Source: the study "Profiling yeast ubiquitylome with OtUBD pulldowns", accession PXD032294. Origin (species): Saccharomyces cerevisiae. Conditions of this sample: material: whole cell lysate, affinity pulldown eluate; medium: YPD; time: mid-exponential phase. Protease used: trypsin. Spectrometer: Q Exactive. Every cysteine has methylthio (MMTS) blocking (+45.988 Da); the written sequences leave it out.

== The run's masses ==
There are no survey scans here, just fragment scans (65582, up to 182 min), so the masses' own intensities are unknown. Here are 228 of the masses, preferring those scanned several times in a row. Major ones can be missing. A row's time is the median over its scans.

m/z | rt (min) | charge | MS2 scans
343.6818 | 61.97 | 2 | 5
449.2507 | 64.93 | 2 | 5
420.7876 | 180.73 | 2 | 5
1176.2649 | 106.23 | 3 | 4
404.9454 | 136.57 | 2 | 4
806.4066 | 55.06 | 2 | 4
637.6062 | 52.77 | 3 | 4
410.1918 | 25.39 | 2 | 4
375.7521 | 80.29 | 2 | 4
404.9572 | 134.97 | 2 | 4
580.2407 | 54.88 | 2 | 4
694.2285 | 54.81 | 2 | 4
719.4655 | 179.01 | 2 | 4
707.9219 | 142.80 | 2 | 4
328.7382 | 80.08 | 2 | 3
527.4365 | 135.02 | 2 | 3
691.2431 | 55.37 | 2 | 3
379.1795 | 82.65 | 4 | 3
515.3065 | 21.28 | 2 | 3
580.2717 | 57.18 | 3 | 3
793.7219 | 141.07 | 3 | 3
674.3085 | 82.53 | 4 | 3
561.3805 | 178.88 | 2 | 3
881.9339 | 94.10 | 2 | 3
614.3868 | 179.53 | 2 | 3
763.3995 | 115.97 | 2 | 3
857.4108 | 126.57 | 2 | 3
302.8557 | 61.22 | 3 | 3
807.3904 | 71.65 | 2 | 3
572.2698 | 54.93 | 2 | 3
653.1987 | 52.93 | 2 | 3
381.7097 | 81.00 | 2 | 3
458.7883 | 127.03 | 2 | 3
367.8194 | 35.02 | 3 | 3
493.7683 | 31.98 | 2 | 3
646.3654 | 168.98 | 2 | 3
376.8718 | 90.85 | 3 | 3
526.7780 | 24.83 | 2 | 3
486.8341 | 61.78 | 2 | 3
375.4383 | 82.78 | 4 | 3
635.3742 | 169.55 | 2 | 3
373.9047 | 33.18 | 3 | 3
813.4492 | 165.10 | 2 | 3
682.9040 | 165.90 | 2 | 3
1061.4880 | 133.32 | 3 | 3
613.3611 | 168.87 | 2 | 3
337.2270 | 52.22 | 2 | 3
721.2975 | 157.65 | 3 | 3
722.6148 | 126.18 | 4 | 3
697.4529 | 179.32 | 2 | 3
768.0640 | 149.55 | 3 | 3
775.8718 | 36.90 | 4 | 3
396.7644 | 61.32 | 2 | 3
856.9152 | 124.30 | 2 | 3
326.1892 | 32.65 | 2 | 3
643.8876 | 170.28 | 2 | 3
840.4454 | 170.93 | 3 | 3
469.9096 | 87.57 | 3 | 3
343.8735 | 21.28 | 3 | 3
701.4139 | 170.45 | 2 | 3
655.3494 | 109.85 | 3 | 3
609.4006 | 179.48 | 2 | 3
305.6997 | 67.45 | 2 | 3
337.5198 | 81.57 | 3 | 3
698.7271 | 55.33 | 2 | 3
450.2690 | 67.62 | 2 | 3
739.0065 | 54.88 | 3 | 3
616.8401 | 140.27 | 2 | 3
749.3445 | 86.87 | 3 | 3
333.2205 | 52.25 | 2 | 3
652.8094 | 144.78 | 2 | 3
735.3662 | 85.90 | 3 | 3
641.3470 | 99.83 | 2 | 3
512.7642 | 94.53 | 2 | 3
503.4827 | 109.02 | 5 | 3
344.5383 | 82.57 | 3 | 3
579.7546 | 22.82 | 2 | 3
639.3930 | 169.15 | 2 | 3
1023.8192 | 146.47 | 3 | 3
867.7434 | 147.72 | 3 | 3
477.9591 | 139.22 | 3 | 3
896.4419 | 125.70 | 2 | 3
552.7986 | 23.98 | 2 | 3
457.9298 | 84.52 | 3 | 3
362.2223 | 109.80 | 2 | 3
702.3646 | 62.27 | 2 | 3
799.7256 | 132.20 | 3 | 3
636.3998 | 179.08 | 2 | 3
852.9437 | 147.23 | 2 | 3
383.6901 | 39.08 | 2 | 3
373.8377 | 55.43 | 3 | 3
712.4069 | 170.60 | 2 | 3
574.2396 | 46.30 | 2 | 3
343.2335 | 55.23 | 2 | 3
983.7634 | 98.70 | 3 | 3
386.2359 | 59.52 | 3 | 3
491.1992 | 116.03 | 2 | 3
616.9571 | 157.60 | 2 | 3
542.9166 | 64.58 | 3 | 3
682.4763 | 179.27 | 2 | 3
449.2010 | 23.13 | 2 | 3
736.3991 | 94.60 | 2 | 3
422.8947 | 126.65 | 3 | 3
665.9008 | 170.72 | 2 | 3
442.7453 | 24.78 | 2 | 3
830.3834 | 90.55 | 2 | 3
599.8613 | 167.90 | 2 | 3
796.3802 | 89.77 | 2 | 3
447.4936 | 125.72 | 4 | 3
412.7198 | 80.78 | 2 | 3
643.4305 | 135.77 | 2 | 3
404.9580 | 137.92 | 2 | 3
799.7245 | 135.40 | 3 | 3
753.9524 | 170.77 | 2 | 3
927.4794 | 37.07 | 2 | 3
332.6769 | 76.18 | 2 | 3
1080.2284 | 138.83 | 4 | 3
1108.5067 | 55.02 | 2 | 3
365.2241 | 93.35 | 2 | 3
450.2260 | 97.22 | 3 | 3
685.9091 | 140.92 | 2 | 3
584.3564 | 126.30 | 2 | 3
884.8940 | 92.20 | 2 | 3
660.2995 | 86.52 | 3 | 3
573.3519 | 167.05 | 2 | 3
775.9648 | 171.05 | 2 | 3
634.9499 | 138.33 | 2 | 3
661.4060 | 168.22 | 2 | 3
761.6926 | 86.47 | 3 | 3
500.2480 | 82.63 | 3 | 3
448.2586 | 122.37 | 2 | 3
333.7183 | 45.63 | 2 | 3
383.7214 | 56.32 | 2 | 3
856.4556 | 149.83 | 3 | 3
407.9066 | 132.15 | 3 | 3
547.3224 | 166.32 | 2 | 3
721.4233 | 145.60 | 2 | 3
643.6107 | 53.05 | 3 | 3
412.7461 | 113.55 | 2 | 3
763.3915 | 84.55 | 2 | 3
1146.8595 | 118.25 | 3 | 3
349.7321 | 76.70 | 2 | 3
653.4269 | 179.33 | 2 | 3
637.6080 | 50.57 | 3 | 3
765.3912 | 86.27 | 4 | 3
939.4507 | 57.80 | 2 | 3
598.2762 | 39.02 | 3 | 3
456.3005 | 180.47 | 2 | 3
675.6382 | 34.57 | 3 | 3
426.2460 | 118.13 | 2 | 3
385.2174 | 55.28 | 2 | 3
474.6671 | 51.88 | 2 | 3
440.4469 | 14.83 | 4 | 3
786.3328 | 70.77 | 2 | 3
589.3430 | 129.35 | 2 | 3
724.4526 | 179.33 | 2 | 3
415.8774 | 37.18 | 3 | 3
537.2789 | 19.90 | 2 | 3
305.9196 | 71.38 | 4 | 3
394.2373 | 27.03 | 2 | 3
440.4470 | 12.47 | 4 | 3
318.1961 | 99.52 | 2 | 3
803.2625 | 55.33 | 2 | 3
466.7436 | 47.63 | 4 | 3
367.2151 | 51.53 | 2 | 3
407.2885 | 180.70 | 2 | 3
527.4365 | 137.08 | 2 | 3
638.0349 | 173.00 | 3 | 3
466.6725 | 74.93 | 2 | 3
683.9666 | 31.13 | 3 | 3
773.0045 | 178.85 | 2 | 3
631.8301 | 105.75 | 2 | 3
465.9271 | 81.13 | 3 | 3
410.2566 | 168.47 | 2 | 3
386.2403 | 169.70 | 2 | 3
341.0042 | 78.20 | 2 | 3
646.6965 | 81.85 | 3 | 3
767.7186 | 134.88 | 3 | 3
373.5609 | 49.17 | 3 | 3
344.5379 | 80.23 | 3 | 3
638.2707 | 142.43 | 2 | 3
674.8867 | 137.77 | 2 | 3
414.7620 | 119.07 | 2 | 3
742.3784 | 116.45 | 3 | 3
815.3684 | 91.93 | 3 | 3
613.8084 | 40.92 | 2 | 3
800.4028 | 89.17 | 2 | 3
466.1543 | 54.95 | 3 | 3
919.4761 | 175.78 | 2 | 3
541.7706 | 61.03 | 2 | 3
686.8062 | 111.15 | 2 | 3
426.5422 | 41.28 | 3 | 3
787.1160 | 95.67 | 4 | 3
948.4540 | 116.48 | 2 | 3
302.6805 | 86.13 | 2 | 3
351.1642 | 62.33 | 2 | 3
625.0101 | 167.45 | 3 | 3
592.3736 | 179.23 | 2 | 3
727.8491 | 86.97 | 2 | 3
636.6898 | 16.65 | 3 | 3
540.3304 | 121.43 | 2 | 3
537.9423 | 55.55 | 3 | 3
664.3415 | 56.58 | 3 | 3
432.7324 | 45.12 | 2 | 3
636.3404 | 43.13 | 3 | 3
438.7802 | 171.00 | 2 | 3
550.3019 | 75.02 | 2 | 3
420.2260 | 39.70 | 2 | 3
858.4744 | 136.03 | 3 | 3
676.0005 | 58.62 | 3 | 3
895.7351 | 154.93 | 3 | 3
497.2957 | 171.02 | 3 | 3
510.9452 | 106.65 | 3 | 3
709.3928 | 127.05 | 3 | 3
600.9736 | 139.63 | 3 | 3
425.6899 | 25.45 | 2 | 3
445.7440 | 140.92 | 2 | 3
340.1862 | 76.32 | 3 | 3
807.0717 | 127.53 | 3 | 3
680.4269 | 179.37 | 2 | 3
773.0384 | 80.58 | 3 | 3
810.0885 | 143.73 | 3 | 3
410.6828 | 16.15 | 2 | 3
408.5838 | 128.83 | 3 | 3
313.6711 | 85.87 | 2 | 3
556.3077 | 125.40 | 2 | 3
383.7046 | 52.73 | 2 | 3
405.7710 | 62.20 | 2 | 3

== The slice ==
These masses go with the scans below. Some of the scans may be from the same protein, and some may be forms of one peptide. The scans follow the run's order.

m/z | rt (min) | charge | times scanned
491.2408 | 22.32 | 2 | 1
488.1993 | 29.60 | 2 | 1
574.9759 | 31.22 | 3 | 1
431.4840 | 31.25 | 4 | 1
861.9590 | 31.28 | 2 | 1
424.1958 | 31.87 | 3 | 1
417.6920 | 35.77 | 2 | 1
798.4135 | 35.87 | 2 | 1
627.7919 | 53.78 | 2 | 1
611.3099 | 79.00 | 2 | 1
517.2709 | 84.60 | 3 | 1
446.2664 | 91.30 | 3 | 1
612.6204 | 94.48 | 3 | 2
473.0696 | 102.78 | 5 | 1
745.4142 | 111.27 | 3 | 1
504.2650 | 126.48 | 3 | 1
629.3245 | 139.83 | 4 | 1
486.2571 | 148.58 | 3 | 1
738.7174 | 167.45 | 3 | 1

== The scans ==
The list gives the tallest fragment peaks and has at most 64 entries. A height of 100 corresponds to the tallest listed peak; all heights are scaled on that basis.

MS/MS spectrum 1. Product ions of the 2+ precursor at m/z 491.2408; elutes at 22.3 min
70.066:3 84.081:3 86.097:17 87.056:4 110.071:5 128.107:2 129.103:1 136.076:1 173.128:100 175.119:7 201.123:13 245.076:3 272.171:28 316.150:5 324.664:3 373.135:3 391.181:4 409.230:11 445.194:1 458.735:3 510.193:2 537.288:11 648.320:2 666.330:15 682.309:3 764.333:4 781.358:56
Identified fragments: none
Possible peptides: no peptide assigned

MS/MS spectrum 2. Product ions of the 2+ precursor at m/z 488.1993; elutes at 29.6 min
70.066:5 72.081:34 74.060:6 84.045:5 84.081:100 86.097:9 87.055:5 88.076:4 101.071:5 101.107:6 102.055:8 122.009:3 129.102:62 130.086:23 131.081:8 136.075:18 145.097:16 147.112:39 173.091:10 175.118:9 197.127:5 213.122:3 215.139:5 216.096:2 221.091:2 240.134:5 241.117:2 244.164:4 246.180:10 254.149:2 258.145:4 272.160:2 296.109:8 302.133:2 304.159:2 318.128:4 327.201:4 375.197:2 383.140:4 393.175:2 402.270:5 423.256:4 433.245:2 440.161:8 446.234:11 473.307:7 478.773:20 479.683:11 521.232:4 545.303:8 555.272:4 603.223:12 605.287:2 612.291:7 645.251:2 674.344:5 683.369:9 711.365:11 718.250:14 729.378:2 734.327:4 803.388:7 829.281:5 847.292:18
Identified fragments:
147.112,y1
296.109,y2
383.140,y3
440.161,y4
603.223,y5
718.250,y6
847.292,y7
258.145,b2
829.281,b7
129.102,y1-H2O
130.086,y1-NH3
240.134,b2-H2O
241.117,b2-NH3
101.107,a1
479.683,prec-NH3++
84.045,E-H2O immonium
84.081,K-NH3 immonium
102.055,E immonium
136.075,Y immonium
Possible peptides:
  KEDYGSCK (prob. 99%)

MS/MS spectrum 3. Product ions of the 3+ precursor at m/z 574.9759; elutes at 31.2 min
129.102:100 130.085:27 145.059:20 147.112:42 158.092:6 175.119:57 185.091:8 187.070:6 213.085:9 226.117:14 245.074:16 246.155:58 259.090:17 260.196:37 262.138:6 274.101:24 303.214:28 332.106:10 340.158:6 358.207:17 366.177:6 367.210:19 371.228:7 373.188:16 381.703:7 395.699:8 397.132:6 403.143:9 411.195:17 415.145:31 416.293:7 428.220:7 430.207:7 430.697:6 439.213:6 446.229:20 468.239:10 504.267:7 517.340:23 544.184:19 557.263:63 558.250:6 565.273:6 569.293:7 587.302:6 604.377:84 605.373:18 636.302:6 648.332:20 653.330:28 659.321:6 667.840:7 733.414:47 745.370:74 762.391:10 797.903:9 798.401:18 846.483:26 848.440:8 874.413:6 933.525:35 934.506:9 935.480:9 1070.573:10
Identified fragments:
147.112,y1
260.196,y2
504.267,y4
733.414,y6
367.210,y6++
846.483,y7
933.525,y8
1070.573,y9
762.391,y13++
797.903,y14++
428.220,b4
653.330,b6
395.699,b7++
439.213,b8++
667.840,b12++
129.102,y1-H2O
130.085,y1-NH3
371.228,y3-H2O
358.207,y6-H2O++
411.195,b4-NH3
636.302,b6-NH3
430.207,b8-H2O++
430.697,b8-NH3++
659.321,b12-NH3++
569.293,prec-NH3+++
340.158,NPQ internal
Possible peptides:
  KANNPQHSITKDEIK (prob. 99%)
Another precursor seems to contribute: SGEEPSEAVDK, 2+, precursor 574.26. Ions: b2 145.059, y2 262.138, b3 274.101, b4 403.143, y7 745.370, y8 874.413

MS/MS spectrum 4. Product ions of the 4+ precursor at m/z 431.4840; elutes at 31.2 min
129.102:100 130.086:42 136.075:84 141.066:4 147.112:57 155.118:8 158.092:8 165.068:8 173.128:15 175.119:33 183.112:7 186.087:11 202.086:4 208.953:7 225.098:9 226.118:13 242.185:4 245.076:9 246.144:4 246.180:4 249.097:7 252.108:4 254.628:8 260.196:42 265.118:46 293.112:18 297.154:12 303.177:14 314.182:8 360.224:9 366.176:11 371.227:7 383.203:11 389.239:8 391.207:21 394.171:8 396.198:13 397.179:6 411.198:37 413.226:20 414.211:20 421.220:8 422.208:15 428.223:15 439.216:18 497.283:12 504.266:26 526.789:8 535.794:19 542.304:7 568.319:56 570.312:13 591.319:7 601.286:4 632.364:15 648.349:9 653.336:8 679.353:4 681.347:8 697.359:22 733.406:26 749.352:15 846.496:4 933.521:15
Same neutral mass as scan 3, in a different charge state and at about the same time. Recurring here: that scan's b6, b8++, y1, y2, y4, y6, y7 and y8.
Identified fragments:
147.112,y1
260.196,y2
389.239,y3
504.266,y4
632.364,y5
733.406,y6
846.496,y7
933.521,y8
535.794,y9++
648.349,y11++
314.182,b3
428.223,b4
653.336,b6
439.216,b8++
129.102,y1-H2O
130.086,y1-NH3
242.185,y2-H2O
371.227,y3-H2O
526.789,y9-H2O++
183.112,b2-NH3
297.154,b3-NH3
411.198,b4-NH3
254.628,b5-NH3++
397.179,ANNP internal
Possible peptides:
  KANNPQHSITKDEIK (prob. 99%)

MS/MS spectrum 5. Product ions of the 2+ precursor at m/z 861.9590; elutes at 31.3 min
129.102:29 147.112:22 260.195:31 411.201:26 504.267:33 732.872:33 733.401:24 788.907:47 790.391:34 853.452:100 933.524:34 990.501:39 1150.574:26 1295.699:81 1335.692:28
The same neutral mass as scan 3, at another charge and at about the same time. Shared peaks include scan 3's y1, y2, y4, y6 and y8.
Identified fragments:
147.112,y1
260.195,y2
504.267,y4
733.401,y6
933.524,y8
1295.699,y11
790.391,b7
990.501,b9
788.907,b14++
129.102,y1-H2O
411.201,b4-NH3
853.452,prec-NH3++
Possible peptides:
  KANNPQHSITKDEIK (prob. 90%)

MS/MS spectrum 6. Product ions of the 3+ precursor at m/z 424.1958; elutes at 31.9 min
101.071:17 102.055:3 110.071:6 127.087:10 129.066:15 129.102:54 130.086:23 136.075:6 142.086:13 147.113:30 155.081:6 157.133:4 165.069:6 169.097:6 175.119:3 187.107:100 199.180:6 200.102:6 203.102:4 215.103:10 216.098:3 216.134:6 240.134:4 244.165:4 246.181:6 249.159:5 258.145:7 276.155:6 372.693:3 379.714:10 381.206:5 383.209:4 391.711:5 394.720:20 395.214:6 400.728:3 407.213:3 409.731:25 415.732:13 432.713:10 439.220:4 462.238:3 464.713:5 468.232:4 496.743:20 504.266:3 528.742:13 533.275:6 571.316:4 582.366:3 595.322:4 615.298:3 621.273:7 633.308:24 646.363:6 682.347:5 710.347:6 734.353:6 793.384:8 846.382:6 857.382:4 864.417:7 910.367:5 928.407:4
Identified fragments:
147.113,y1
276.155,y2
439.220,y3
595.322,y4
710.347,y5
857.382,y6
464.713,y7++
528.742,y9++
215.103,b2
129.102,y1-H2O
130.086,y1-NH3
258.145,y2-H2O
793.384,y6-CH4SO
864.417,y7-CH4SO
432.713,y7-CH4SO++
496.743,y9-CH4SO++
187.107,a2
200.102,GAA internal
102.055,E immonium
136.075,Y immonium
Possible peptides:
  DVGAAM[Oxidation]DRYEK (prob. 99%)

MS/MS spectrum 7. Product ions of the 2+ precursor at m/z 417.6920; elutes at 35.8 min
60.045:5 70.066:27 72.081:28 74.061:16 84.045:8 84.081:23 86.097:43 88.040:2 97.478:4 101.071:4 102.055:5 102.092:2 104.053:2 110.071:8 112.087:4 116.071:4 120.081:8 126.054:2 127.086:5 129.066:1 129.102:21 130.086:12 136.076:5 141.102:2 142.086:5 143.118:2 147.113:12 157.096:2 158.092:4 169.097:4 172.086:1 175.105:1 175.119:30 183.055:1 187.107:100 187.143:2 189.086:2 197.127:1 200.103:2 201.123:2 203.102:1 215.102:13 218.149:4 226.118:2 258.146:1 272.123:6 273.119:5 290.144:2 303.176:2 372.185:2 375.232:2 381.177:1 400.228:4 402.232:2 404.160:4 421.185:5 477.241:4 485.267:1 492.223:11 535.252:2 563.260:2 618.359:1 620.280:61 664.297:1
Identified fragments:
175.119,y1
290.144,y2
421.185,y3
492.223,y4
563.260,y5
620.280,y6
215.102,b2
272.123,b3
158.092,y1-NH3
273.119,y2-NH3
404.160,y3-NH3
88.040,a1
187.107,a2
101.071,GA-CO internal
129.066,GA internal
129.102,VG-CO internal
157.096,VG internal
200.103,GAA internal
72.081,V immonium
104.053,M immonium
112.087,R-NH3 immonium
Possible peptides:
  DVGAAMDR (prob. 99%)

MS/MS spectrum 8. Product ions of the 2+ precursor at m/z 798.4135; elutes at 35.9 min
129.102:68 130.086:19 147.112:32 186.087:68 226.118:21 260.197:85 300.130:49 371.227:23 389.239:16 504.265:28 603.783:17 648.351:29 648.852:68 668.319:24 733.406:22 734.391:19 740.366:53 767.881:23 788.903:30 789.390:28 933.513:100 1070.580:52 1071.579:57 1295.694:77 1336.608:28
Identified fragments:
147.112,y1
260.197,y2
389.239,y3
504.265,y4
733.406,y6
1070.580,y9
1295.694,y11
648.351,y11++
186.087,b2
300.130,b3
668.319,b12++
129.102,y1-H2O
130.086,y1-NH3
371.227,y3-H2O
788.903,prec-H2O++
226.118,PQ internal
648.852,y11++ isotope
1071.579,y9 isotope
Possible peptides:
  ANNPQHSITKDEIK via the M+1 peak (prob. 99%)

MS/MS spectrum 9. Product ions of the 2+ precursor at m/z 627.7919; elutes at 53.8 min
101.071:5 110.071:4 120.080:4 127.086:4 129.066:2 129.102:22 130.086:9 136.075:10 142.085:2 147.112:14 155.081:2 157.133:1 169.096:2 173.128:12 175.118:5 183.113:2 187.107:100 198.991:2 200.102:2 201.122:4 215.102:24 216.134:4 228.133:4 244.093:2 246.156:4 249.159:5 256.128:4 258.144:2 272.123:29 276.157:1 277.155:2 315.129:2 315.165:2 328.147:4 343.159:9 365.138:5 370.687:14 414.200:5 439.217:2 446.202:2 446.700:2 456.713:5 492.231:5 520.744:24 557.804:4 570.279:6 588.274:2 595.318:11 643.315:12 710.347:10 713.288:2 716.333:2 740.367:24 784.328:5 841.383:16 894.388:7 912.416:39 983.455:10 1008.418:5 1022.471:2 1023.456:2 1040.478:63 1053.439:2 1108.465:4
Against scan 6, the neutral mass is about 16.00 Da lighter. Shared peaks include that scan's b2, y1, y2, y3, y4 and y5. Moved by the same mass, divided by the ion's charge: that scan's y6 to 841.383, y7++ to 456.713, y9++ to 520.744.
Identified fragments:
147.112,y1
276.157,y2
439.217,y3
595.318,y4
710.347,y5
841.383,y6
912.416,y7
456.713,y7++
983.455,y8
492.231,y8++
1040.478,y9
520.744,y9++
570.279,y10++
215.102,b2
272.123,b3
343.159,b4
414.200,b5
1108.465,b10
129.102,y1-H2O
130.086,y1-NH3
258.144,y2-H2O
1022.471,y9-H2O
1023.456,y9-NH3
187.107,a2
315.165,a4
101.071,GA-CO internal
129.066,GA internal
200.102,GAA internal
228.133,VGA internal
136.075,Y immonium
Possible peptides:
  DVGAAMDRYEK (prob. 99%)

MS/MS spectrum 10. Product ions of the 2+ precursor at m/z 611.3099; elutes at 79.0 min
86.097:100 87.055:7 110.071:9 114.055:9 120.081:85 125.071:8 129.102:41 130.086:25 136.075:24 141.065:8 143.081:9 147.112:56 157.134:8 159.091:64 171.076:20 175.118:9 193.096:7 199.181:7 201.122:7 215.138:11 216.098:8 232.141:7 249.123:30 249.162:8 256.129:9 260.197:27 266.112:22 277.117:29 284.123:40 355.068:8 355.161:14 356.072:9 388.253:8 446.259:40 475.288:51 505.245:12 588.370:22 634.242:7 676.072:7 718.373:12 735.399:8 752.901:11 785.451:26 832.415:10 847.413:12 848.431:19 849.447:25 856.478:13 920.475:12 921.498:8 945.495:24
Identified fragments:
147.112,y1
260.197,y2
388.253,y3
475.288,y4
588.370,y5
735.399,y6
849.447,y7
920.475,y8
114.055,b1
634.242,b6
129.102,y1-H2O
130.086,y1-NH3
718.373,y6-NH3
785.451,y7-CH4SO
832.415,y7-NH3
284.123,b3-H2O
355.161,b4-H2O
201.122,IS internal
216.098,SQ internal
86.097,L/I immonium
87.055,N immonium
Possible peptides:
  [Acetyl]-ASTANM[Oxidation]ISQLK (prob. 99%)

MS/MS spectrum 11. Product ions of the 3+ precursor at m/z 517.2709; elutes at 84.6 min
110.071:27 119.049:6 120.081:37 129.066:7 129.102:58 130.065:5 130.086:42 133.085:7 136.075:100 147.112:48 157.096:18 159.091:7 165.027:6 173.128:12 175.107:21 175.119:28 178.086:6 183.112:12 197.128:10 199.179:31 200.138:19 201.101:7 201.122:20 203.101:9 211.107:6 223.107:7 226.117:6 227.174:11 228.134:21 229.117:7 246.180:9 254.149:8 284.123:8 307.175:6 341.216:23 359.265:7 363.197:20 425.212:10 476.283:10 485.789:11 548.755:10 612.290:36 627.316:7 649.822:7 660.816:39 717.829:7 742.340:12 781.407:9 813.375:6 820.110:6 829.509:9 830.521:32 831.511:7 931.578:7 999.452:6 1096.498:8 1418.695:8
Identified fragments:
175.119,y1
627.316,y5
742.340,y6
813.375,y7
999.452,y9
1096.498,y10
548.755,y10++
227.174,b2
341.216,b3
1418.695,y13-H2O
199.179,a2
110.071,H immonium
Possible peptides:
  ILNIPGEAN[Deamidated]SLHDR (prob. 98%)

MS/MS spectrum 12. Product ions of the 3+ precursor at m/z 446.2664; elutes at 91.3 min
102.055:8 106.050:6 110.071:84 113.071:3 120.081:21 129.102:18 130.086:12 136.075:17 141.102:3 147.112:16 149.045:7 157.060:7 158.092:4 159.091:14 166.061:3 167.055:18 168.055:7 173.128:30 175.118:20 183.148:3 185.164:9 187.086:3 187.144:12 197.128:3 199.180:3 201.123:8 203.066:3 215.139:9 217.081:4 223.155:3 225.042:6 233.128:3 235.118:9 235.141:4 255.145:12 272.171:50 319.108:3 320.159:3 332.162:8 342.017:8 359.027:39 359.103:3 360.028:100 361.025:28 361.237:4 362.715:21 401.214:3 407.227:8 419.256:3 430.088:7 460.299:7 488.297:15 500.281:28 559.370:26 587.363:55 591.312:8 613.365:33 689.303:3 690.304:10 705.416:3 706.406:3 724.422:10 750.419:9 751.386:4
Identified fragments:
175.118,y1
272.171,y2
401.214,y3
500.281,y4
613.365,y5
750.419,y6
488.297,b4
587.363,b5
724.422,b6
362.715,b6++
419.256,b7++
158.092,y1-NH3
255.145,y2-NH3
706.406,b6-H2O
460.299,a4
559.370,a5
102.055,E immonium
110.071,H immonium
120.081,F immonium
Possible peptides:
  RLAFVHLVEPR (prob. 99%)

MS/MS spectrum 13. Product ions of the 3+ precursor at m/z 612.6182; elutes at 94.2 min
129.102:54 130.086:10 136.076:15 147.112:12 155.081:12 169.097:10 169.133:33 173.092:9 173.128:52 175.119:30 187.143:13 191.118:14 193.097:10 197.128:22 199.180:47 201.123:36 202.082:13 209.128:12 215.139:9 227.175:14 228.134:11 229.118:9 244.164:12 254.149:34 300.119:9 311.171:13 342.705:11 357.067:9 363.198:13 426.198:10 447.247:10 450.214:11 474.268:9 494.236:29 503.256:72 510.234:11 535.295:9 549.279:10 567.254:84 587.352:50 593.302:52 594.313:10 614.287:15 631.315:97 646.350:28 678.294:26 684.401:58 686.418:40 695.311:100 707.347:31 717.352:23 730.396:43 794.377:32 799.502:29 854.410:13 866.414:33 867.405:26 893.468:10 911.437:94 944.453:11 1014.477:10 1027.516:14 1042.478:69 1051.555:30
Identified fragments:
175.119,y1
363.198,y3
510.234,y4
567.254,y5
695.311,y6
794.377,y7
229.118,b2
494.236,b4
593.302,b5
707.347,b6
854.410,b7
911.437,b8
1042.478,b9
503.256,y5-CH4SO
631.315,y6-CH4SO
678.294,y6-NH3
201.123,a2
1014.477,a9
Possible peptides:
  DLQHVNFGMVQGM[Oxidation]STR (prob. 90%)

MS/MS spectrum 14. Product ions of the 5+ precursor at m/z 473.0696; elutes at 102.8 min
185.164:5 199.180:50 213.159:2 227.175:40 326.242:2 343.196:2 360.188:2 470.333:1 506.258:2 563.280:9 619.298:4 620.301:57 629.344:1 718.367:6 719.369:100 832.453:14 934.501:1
Identified fragments: none
Possible peptides: none found

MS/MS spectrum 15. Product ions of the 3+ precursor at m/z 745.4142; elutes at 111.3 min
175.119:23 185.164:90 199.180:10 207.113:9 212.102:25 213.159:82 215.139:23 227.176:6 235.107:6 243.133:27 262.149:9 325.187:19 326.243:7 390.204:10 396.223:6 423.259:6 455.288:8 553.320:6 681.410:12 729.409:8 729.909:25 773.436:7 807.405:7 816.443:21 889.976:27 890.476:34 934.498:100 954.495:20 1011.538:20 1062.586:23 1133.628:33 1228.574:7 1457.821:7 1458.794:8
Identified fragments:
175.119,y1
553.320,y5
934.498,y8
1062.586,y9
1133.628,y10
1457.821,y13
729.409,y13++
816.443,y15++
889.976,y16++
954.495,y17++
213.159,b2
326.243,b3
455.288,b4
185.164,a2
199.180,II-CO internal
207.113,FS-CO internal
212.102,PN internal
215.139,IE-CO internal
227.176,II internal
235.107,FS internal
243.133,IE internal
325.187,PNI internal
390.204,IEF internal
396.223,PNIA internal
729.909,y13++ isotope
890.476,y16++ isotope
Possible peptides:
  VIIEFSSPNIAKPFHAGHLR via the M+1 peak (prob. 99%)

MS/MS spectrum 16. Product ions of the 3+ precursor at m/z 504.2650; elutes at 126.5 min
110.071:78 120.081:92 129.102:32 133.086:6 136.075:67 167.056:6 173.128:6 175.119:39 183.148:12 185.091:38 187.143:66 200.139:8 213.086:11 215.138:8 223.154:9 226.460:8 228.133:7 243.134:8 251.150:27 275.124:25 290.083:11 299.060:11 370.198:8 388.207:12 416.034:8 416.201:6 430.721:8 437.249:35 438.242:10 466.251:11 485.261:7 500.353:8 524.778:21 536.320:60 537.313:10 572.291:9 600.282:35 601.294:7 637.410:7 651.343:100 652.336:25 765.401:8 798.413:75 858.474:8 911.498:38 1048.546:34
Identified fragments:
175.119,y1
437.249,y3
536.320,y4
651.343,y5
798.413,y6
911.498,y7
1048.546,y8
524.778,y8++
213.086,b2
600.282,b5
430.721,b7++
185.091,a2
572.291,a5
223.154,IH-CO internal
251.150,IH internal
275.124,HH internal
388.207,IHH internal
485.261,PIHH internal
110.071,H immonium
120.081,F immonium
136.075,Y immonium
Possible peptides:
  DPIHHLFDVYVR (prob. 99%)

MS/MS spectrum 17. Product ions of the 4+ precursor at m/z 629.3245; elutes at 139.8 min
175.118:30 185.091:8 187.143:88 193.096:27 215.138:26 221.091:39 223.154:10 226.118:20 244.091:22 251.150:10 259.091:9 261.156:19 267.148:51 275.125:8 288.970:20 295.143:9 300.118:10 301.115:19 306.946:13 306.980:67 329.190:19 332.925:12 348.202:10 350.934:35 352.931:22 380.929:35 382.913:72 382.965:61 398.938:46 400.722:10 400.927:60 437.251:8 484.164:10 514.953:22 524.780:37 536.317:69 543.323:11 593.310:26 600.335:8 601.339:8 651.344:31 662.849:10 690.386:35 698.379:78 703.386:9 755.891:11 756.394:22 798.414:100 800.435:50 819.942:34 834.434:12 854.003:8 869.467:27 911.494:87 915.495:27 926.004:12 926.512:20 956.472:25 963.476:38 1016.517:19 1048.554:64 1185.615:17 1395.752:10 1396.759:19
Relative to scan 16, this peptide measures about 1003.50 Da heavier. Recurring here: that scan's y1, y3, y4, y5, y6, y7, y8 and y8++.
Identified fragments:
175.118,y1
437.251,y3
536.317,y4
651.344,y5
798.414,y6
911.494,y7
1048.554,y8
524.780,y8++
1185.615,y9
593.310,y9++
1395.752,y11
698.379,y11++
755.891,y12++
819.942,y13++
869.467,y14++
926.004,y15++
221.091,b2
193.096,a2
301.115,GNE internal
348.202,PIH internal
926.512,y15++ isotope
Possible peptides:
  YGNEEALVKDPIHHLFDVYVR (prob. 99%)

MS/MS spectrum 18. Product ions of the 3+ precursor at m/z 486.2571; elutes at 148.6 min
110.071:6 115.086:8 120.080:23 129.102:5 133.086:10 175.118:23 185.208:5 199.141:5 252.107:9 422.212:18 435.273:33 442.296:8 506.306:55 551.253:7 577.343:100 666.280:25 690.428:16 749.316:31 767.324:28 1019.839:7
Identified fragments:
175.118,y1
435.273,y3
506.306,y4
577.343,y5
690.428,y6
252.107,b2
422.212,b4
551.253,b5
666.280,b6
767.324,b7
749.316,b7-H2O
110.071,H immonium
120.080,F immonium
Possible peptides:
  HNGLEDTLAAFIR (prob. 99%)

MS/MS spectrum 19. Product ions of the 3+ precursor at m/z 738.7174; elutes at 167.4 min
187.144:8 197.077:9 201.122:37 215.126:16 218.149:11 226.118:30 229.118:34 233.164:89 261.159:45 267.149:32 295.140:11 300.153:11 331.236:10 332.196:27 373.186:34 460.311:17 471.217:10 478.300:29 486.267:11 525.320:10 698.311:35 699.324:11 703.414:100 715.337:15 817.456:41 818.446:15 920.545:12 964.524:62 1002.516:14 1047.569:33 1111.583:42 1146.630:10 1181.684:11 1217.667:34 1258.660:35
Identified fragments:
218.149,y2
331.236,y3
478.300,y4
703.414,y6
817.456,y7
964.524,y8
1111.583,y9
1258.660,y10
229.118,b2
300.153,b3
471.217,b5
715.337,b7
698.311,b7-NH3
201.122,a2
226.118,PQ internal
233.164,FI-CO internal
261.159,FI internal
332.196,FLA internal
373.186,PQF internal
486.267,PFIQ internal
Possible peptides:
  VEANGPFIQFFFNPQFLAK (prob. 99%)

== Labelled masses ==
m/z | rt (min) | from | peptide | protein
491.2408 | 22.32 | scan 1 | unlabelled | -
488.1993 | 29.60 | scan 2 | KEDYGSCK | YDR341C
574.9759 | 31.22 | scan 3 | KANNPQHSITKDEIK | OYE2
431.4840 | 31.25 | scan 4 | KANNPQHSITKDEIK | OYE2
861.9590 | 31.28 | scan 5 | KANNPQHSITKDEIK | OYE2
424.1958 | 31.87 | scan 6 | DVGAAM[Oxidation]DRYEK | YDR341C
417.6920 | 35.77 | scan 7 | DVGAAMDR | YDR341C
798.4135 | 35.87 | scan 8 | ANNPQHSITKDEIK via the M+1 peak | OYE2
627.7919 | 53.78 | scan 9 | DVGAAMDRYEK | YDR341C
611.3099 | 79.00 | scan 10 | [Acetyl]-ASTANM[Oxidation]ISQLK | YDR341C
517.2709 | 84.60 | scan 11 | ILNIPGEAN[Deamidated]SLHDR | YGR117C
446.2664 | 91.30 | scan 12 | RLAFVHLVEPR | OYE2 (or a close relative)
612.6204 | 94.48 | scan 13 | DLQHVNFGMVQGM[Oxidation]STR | YDR341C
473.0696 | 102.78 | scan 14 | unlabelled | -
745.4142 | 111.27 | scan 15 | VIIEFSSPNIAKPFHAGHLR via the M+1 peak | YDR341C
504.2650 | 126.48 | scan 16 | DPIHHLFDVYVR | YDR341C
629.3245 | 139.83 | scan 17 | YGNEEALVKDPIHHLFDVYVR | YDR341C
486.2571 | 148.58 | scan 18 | HNGLEDTLAAFIR | YGR117C
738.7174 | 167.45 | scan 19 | VEANGPFIQFFFNPQFLAK | YDR341C

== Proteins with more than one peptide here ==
- Scans 2, 6, 7, 9, 10, 13, 15, 16, 17 and 19: 9 peptides of Arginine--tRNA ligase, cytoplasmic (YDR341C, Q05506). These scans cover residues 2-12, 103-121, 131-138, 145-164, 206-226, 351-361 and 396-411 of its 607 residues.
- Scans 3, 4, 5, 8 and 12: 3 peptides of NADPH dehydrogenase 2 (OYE2, Q03558). These scans cover residues 154-168 and 282-292 of its 400 residues. 1 of the peptides could also come from a close relative.
- Scans 11 and 18: 2 peptides of Uncharacterized protein YGR117C (YGR117C, P53270). These scans cover residues 21-33 and 431-444 of its 476 residues.